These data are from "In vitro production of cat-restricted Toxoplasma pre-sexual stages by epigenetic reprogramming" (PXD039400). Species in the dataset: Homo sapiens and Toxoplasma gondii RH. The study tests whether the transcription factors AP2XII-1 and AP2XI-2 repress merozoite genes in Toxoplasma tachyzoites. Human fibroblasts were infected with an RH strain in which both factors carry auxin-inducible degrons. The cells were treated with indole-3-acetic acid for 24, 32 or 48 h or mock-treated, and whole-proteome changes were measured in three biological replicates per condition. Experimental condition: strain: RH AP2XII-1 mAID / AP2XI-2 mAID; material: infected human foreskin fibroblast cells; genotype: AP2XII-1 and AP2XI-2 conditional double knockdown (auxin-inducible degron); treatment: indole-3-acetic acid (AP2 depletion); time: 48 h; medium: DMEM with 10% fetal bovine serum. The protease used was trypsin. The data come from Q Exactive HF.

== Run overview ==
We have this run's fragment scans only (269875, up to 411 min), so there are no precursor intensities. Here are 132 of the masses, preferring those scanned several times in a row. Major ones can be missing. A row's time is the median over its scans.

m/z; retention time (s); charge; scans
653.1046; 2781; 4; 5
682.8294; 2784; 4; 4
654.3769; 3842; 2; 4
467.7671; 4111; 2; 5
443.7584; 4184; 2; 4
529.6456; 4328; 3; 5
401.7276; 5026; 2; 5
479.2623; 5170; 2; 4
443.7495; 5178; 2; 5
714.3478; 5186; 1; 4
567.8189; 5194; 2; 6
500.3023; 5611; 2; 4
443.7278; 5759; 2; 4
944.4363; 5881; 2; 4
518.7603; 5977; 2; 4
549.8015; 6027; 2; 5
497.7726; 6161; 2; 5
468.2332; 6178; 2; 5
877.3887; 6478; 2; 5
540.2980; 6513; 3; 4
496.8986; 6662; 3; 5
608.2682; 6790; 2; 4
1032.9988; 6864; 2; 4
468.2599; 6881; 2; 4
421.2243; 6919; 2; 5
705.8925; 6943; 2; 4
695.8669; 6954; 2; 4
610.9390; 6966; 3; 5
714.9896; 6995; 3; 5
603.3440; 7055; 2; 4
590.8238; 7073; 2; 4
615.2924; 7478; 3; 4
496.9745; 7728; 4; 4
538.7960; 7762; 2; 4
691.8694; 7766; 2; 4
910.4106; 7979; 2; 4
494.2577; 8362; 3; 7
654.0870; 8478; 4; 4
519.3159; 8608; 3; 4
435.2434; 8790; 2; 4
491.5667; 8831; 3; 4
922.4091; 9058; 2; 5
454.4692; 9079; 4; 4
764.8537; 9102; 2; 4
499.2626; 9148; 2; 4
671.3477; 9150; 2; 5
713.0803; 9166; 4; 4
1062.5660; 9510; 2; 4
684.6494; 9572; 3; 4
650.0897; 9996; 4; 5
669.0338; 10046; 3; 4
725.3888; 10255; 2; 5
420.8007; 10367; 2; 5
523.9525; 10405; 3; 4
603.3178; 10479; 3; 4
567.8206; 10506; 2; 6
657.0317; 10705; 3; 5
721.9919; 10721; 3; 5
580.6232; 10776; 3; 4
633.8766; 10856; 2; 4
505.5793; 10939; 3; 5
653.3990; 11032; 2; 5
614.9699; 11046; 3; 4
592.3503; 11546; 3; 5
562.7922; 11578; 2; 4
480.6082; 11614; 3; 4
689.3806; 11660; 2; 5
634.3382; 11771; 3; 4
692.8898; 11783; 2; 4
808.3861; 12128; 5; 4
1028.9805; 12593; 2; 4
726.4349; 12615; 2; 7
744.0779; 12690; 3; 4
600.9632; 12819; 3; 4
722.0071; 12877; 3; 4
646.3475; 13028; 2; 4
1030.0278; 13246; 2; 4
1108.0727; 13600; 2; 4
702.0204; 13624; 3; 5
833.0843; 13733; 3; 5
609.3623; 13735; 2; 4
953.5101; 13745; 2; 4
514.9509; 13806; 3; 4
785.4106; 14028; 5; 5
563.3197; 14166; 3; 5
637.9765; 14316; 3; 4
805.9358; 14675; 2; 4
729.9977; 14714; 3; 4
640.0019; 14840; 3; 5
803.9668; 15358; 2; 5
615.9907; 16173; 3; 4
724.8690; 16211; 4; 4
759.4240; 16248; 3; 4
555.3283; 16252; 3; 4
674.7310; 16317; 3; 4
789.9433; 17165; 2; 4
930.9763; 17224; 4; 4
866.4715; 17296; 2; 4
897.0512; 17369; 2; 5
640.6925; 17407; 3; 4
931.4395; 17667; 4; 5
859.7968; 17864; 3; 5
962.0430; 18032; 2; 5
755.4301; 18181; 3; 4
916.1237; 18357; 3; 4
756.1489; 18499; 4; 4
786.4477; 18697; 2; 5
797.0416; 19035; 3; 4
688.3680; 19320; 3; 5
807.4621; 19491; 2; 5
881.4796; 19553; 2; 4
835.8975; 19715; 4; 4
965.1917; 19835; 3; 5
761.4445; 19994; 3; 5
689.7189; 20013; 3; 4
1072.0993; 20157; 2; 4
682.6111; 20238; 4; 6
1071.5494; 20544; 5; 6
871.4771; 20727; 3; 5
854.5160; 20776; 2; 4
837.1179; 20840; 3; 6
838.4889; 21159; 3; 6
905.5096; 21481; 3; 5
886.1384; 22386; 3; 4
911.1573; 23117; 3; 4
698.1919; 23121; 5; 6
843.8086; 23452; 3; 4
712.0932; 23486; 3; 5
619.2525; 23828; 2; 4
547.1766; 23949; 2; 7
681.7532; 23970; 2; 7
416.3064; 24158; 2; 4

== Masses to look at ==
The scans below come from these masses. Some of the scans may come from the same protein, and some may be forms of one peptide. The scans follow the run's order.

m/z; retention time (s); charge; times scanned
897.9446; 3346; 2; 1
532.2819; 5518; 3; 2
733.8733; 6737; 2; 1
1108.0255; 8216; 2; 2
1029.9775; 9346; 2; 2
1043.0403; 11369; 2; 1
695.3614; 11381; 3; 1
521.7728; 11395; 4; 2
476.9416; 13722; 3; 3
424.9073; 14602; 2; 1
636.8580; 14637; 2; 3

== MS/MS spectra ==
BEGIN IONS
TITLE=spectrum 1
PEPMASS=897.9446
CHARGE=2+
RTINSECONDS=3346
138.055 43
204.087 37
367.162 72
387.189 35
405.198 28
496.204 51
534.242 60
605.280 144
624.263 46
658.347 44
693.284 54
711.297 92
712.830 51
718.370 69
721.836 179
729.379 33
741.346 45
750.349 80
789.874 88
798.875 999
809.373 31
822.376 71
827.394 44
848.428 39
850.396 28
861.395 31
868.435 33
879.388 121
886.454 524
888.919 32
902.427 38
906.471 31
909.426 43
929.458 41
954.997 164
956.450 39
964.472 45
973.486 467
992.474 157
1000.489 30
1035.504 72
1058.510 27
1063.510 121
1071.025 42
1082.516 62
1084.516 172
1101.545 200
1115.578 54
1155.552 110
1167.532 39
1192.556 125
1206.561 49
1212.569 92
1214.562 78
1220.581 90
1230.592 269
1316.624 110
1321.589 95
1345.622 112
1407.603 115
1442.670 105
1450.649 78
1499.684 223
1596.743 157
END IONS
Best candidate: VVPGPDEQSPALAEEEK (0.99)
Protein: Tryptophan--tRNA ligase, cytoplasmic (TGVEG_288360, B9PU09, Toxoplasma gondii)
Marked peaks: int PGPD at 367.162, y3-H2O at 387.189, y3 at 405.198, int PGPDE at 496.204, y4 at 534.242, y5 at 605.280, int PGPDEQ at 624.263, y13-H2O 2+ at 712.830, y6 at 718.370, y13 2+ at 721.836, y14-H2O 2+ at 741.346, y14 2+ at 750.349, y15-H2O 2+ at 789.874, y15 2+ at 798.875, y8 at 886.454, b9 at 909.426, y9 at 973.486, y10-NH3 at 1084.516, y10 at 1101.545, y11-H2O at 1212.569, y11 at 1230.592, y12 at 1345.622, y13 at 1442.670, y14 at 1499.684, y15 at 1596.743

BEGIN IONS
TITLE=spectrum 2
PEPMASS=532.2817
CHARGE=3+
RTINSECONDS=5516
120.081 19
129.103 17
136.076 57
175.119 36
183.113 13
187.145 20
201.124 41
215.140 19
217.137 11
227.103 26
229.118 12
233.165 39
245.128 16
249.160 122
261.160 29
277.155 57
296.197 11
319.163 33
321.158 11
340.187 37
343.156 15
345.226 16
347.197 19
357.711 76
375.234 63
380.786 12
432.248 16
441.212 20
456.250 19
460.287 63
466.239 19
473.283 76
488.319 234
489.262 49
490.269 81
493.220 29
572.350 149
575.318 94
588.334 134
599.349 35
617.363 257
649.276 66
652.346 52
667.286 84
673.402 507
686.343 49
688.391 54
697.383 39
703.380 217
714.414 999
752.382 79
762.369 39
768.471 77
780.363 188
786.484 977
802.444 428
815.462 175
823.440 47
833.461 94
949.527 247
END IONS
Best candidate: KFGC(cam)SSITPELISR (0.99)
Protein: Tryptophan--tRNA ligase, cytoplasmic (TGVEG_288360, B9PU09, Toxoplasma gondii)
Marked peaks: F immonium at 120.081, y1 at 175.119, y2-NH3 at 245.128, int PEL at 340.187, y6 2+ at 357.711, y3 at 375.234, b8 2+ at 441.212, y4 at 488.319, b4 at 493.220, y5-H2O at 599.349, y5 at 617.363, b6-H2O at 649.276, b6 at 667.286, y6-NH3 at 697.383, y6 at 714.414, b7 at 780.363, y7 at 815.462
Probable co-eluting peptide: LYLTVQAVR (2+, m/z 531.82): b2 at 277.155, y3 at 345.226, y4 at 473.283, y5 at 572.350, y6 at 673.402, y7 at 786.484

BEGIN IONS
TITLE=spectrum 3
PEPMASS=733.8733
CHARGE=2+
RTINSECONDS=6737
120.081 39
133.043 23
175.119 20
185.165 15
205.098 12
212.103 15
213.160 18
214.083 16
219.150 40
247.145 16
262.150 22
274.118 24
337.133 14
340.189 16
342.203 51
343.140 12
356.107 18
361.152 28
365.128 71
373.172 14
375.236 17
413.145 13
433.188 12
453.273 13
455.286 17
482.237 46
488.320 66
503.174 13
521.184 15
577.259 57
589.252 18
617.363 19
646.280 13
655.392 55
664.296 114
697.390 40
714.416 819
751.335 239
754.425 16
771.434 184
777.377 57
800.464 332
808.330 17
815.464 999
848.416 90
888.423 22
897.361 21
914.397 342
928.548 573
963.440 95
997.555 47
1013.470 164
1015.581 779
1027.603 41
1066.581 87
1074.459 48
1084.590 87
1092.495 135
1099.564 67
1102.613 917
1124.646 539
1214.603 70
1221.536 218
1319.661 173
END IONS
Against scan 2, the neutral mass is about 128.09 Da lighter. Shared peaks include that scan's y1, y3, y4, y5, y6 and y7. Shifted by that mass: that scan's b4 to 365.128 (b3 here).
Best candidate: FGC(cam)SSITPELISR (0.99)
Protein: Tryptophan--tRNA ligase, cytoplasmic (TGVEG_288360, B9PU09, Toxoplasma gondii)
Marked peaks: F immonium at 120.081, C(cam) immonium at 133.043, y1 at 175.119, b2 at 205.098, y2 at 262.150, a3 at 337.133, int PEL at 340.189, b3 at 365.128, y3 at 375.236, int PELI at 453.273, y4 at 488.320, b5-H2O at 521.184, y5 at 617.363, y6-NH3 at 697.390, y6 at 714.416, y7 at 815.464, y8 at 928.548, y9 at 1015.581, y10 at 1102.613, y12 at 1319.661

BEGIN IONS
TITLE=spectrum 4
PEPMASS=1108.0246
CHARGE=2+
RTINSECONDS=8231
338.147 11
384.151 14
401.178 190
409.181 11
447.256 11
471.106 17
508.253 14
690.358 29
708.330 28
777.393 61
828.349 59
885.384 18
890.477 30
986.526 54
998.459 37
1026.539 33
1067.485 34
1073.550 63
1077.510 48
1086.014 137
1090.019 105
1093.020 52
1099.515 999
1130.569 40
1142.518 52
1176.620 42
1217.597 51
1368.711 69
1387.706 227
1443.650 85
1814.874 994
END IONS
Best candidate: REDGPGSEGLSGPGFYLYTGR (0.90)
Protein: Tryptophan--tRNA ligase, cytoplasmic (TGVEG_288360, B9PU09, Toxoplasma gondii)
Marked peaks: b3-NH3 at 384.151, b3 at 401.178, b8 at 828.349, b9 at 885.384, b10 at 998.459, b11-H2O at 1067.485, y9 at 1073.550, p-NH3 2+ at 1099.515, y10 at 1130.569, b12 at 1142.518, y11 at 1217.597, y13 at 1387.706, b15 at 1443.650, y18 at 1814.874

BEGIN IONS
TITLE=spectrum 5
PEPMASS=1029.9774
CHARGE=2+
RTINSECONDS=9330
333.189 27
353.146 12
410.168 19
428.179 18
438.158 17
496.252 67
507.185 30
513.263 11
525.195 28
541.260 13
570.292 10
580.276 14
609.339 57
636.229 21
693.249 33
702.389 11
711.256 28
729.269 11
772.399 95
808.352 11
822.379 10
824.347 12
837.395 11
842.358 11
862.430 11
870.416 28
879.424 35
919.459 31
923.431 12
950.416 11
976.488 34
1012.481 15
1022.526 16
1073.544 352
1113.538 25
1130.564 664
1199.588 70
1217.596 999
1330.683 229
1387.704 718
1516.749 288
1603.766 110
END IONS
Compared with scan 4, the neutral mass is about 156.09 Da lighter. The peaks in common include that scan's y9, y10, y11 and y13. Moved by the same mass: scan 4's b10 to 842.358 (b9 here).
Best candidate: EDGPGSEGLSGPGFYLYTGR (0.99)
Protein: Tryptophan--tRNA ligase, cytoplasmic (TGVEG_288360, B9PU09, Toxoplasma gondii)
Marked peaks: y3 at 333.189, int PGSEG at 428.179, b5-H2O at 438.158, y4 at 496.252, b6-H2O at 525.195, int PGSEGL at 541.260, y5 at 609.339, b8-H2O at 711.256, b8 at 729.269, y6 at 772.399, b9-H2O at 824.347, b9 at 842.358, y17-H2O 2+ at 870.416, y17 2+ at 879.424, y8 at 976.488, y9 at 1073.544, y10-NH3 at 1113.538, y10 at 1130.564, y11-H2O at 1199.588, y11 at 1217.596, y12 at 1330.683, y13 at 1387.704, y14 at 1516.749, y15 at 1603.766

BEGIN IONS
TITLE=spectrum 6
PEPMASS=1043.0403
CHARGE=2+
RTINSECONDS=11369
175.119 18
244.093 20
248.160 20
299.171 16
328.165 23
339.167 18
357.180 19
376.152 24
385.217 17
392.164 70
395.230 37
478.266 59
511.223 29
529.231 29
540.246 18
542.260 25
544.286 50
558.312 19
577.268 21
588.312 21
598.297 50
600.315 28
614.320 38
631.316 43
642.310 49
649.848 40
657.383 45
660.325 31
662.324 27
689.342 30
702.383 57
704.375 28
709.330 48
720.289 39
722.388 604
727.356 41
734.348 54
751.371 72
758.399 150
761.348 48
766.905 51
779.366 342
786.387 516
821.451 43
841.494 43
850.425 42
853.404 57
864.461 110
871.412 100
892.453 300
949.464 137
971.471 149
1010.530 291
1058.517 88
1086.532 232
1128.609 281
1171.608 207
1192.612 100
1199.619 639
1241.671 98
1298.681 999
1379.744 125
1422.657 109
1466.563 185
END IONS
Best candidate: GPSSEALHIGHLVPFM(ox)FTK selected as M+1 (0.98)
Protein: Tryptophan--tRNA ligase, cytoplasmic (TGVEG_288360, B9PU09, Toxoplasma gondii)
Marked peaks: y2 at 248.160, int PFM(ox) at 392.164, y3 at 395.230, y4-CH4SO at 478.266, b6-H2O at 511.223, b6 at 529.231, y4 at 542.260, b12 2+ at 600.315, b7 at 642.310, b13 2+ at 649.848, y5 at 689.342, y6-CH4SO at 722.388, a8 at 751.371, b8-H2O at 761.348, b8 at 779.366, y6 at 786.387, y7-CH4SO at 821.451, a9 at 864.461, b9 at 892.453, b10 at 949.464, b11 at 1086.532, y10 at 1192.612, b12 at 1199.619, b13 at 1298.681

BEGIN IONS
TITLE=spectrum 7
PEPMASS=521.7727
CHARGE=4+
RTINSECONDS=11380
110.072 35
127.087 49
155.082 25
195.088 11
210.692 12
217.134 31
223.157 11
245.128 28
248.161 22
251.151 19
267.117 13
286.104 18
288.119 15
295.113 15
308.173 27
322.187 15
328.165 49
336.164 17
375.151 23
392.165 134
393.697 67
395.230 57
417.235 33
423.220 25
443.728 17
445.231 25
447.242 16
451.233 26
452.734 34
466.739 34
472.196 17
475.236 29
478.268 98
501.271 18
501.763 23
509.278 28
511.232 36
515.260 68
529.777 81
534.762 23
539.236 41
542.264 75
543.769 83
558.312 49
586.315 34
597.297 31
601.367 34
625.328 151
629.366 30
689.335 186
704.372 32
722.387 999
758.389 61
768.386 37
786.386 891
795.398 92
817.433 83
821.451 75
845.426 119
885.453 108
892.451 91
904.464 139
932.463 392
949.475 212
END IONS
Best candidate: GPSSEALHIGHLVPFM(ox)FTK (0.99)
Protein: Tryptophan--tRNA ligase, cytoplasmic (TGVEG_288360, B9PU09, Toxoplasma gondii)
Marked peaks: H immonium at 110.072, a2 at 127.087, b2 at 155.082, y2 at 248.161, int SEA at 288.119, int HIG at 308.173, int ALH at 322.187, y5-H2O 2+ at 336.164, int SSEA at 375.151, int PFM(ox) at 392.165, y6 2+ at 393.697, y3 at 395.230, int HIGH at 445.231, int EALH at 451.233, b10 2+ at 475.236, y4-CH4SO at 478.268, b11-H2O 2+ at 534.762, int PFM(ox)F at 539.236, y4 at 542.264, b11 2+ at 543.769, y5 at 689.335, y6-CH4SO at 722.387, y6 at 786.386, y7-CH4SO at 821.451, b16 2+ at 845.426, y7 at 885.453, b9 at 892.451, b10 at 949.475

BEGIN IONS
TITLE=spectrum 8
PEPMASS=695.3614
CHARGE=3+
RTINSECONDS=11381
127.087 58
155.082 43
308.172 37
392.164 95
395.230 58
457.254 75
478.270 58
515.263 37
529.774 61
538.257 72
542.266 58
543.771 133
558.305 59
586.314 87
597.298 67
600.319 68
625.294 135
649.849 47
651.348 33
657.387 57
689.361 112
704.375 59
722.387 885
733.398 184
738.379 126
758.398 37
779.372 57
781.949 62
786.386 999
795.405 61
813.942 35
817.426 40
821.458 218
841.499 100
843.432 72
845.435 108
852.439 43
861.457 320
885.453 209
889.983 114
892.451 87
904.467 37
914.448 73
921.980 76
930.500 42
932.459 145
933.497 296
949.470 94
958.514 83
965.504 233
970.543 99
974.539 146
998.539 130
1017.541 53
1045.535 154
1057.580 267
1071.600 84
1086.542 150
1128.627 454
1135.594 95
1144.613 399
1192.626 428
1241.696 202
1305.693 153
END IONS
The same neutral mass as scan 7, at another charge and at about the same time. Recurring here: that scan's b9, b10, b11 2+, b16 2+, y3, y4, y6 and y7.
Best candidate: GPSSEALHIGHLVPFM(ox)FTK (0.99)
Protein: Tryptophan--tRNA ligase, cytoplasmic (TGVEG_288360, B9PU09, Toxoplasma gondii)
Marked peaks: a2 at 127.087, b2 at 155.082, int HIG at 308.172, int PFM(ox) at 392.164, y3 at 395.230, y4-CH4SO at 478.270, y4 at 542.266, b11 2+ at 543.771, b12 2+ at 600.319, b13 2+ at 649.849, p-H2O 3+ at 689.361, y6-CH4SO at 722.387, b8 at 779.372, y14-CH4SO 2+ at 781.949, y6 at 786.386, y14 2+ at 813.942, y7-CH4SO at 821.458, b16 2+ at 845.435, y7 at 885.453, y16-CH4SO 2+ at 889.983, b9 at 892.451, y16 2+ at 921.980, y17-CH4SO 2+ at 933.497, b10 at 949.470, y17 2+ at 965.504, y8 at 998.539, y9-CH4SO at 1071.600, b11 at 1086.542, y10-CH4SO at 1128.627, y9 at 1135.594, y10 at 1192.626, y11 at 1305.693
Probable co-eluting peptide: DIWLQYLPANR (2+, m/z 694.87): y4 at 457.254, y6 at 733.398, y7 at 861.457, y8 at 974.539

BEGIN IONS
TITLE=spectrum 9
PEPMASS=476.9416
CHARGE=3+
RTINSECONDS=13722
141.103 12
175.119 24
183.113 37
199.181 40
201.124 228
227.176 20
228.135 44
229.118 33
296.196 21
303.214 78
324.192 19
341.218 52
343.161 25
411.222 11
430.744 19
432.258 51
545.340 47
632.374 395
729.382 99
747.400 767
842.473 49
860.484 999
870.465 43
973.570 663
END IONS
Best candidate: DLNLLLDSLEKR (0.99)
Protein: Tryptophan--tRNA ligase, cytoplasmic (TGVEG_288360, B9PU09, Toxoplasma gondii)
Marked peaks: y1 at 175.119, int LL-CO at 199.181, a2 at 201.124, int LL at 227.176, int LN at 228.135, b2 at 229.118, y2 at 303.214, int LNL at 341.218, b3 at 343.161, y7 2+ at 430.744, y3 at 432.258, y4 at 545.340, y5 at 632.374, y6 at 747.400, y7-H2O at 842.473, y7 at 860.484, y8 at 973.570

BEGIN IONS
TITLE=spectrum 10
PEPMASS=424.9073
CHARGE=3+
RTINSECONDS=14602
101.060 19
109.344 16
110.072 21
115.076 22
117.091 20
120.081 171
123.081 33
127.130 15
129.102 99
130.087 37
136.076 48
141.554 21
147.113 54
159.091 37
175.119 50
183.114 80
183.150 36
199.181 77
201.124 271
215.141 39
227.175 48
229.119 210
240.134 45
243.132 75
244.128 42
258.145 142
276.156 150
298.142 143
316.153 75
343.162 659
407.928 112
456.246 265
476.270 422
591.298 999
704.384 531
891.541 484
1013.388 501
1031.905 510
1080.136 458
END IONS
Relative to scan 9, this peptide measures about 156.10 Da lighter. Shared peaks include that scan's b2 and b3. Moved by the same mass: that scan's y2 to 147.113 (y1 here), y3 to 276.156 (y2 here), y5 to 476.270 (y4 here), y6 to 591.298 (y5 here), y7 to 704.384 (y6 here).
Best candidate: DLNLLLDSLEK (0.99)
Protein: Tryptophan--tRNA ligase, cytoplasmic (TGVEG_288360, B9PU09, Toxoplasma gondii)
Marked peaks: y1-H2O at 129.102, y1-NH3 at 130.087, y1 at 147.113, int LL-CO at 199.181, a2 at 201.124, int LE-CO at 215.141, int LL at 227.175, b2 at 229.119, int LE at 243.132, y2-H2O at 258.145, y2 at 276.156, int LDS-H2O at 298.142, int LDS at 316.153, b3 at 343.162, b4 at 456.246, y4 at 476.270, y5 at 591.298, y6 at 704.384

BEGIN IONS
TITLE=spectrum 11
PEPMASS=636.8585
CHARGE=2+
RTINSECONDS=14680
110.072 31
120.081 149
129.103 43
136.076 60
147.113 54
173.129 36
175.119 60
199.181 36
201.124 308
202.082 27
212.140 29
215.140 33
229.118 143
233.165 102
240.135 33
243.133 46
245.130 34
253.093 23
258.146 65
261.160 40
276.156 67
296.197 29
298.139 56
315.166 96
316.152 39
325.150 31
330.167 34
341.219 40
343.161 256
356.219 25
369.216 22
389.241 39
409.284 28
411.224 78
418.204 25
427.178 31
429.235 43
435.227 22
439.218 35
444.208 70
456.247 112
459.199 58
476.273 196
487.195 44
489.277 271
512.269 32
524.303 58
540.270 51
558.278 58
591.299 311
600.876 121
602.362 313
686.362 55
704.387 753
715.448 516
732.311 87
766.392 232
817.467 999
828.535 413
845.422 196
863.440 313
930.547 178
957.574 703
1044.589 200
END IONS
Same neutral mass as scan 10, at another charge. Recurring here: that scan's b2, b3, b4, y1, y2, y4, y5 and y6.
Best candidate: DLNLLLDSLEK (0.99)
Protein: Tryptophan--tRNA ligase, cytoplasmic (TGVEG_288360, B9PU09, Toxoplasma gondii)
Marked peaks: y1-H2O at 129.103, y1 at 147.113, a2 at 201.124, int LE-CO at 215.140, b2 at 229.118, int LE at 243.133, y2-H2O at 258.146, y2 at 276.156, int LDS-H2O at 298.139, a3 at 315.166, int LDS at 316.152, b3-H2O at 325.150, int SLE at 330.167, int LNL at 341.219, b3 at 343.161, y3 at 389.241, int LLDS at 429.235, b4-NH3 at 439.218, b4 at 456.247, y4 at 476.273, y5 at 591.299, y6 at 704.387, y7 at 817.467, y8 at 930.547, y9 at 1044.589

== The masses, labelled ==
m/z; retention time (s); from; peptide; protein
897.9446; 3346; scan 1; VVPGPDEQSPALAEEEK; Tryptophan--tRNA ligase, cytoplasmic (B9PU09)
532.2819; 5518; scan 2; KFGC(cam)SSITPELISR; Tryptophan--tRNA ligase, cytoplasmic (B9PU09)
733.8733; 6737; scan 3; FGC(cam)SSITPELISR; Tryptophan--tRNA ligase, cytoplasmic (B9PU09)
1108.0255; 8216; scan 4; REDGPGSEGLSGPGFYLYTGR; Tryptophan--tRNA ligase, cytoplasmic (B9PU09)
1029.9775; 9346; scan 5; EDGPGSEGLSGPGFYLYTGR; Tryptophan--tRNA ligase, cytoplasmic (B9PU09)
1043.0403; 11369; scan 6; GPSSEALHIGHLVPFM(ox)FTK selected as M+1; Tryptophan--tRNA ligase, cytoplasmic (B9PU09)
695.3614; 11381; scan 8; GPSSEALHIGHLVPFM(ox)FTK; Tryptophan--tRNA ligase, cytoplasmic (B9PU09)
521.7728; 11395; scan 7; GPSSEALHIGHLVPFM(ox)FTK; Tryptophan--tRNA ligase, cytoplasmic (B9PU09)
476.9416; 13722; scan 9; DLNLLLDSLEKR; Tryptophan--tRNA ligase, cytoplasmic (B9PU09)
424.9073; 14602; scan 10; DLNLLLDSLEK; Tryptophan--tRNA ligase, cytoplasmic (B9PU09)
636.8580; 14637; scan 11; DLNLLLDSLEK; Tryptophan--tRNA ligase, cytoplasmic (B9PU09)

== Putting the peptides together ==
- Scans 1, 2, 3, 4, 5, 6, 7, 8, 9, 10 and 11: 8 peptides of Tryptophan--tRNA ligase, cytoplasmic (TGVEG_288360, B9PU09, Toxoplasma gondii). These scans cover residues 236-252, 304-317, 340-351 and 360-399 of its 689 residues.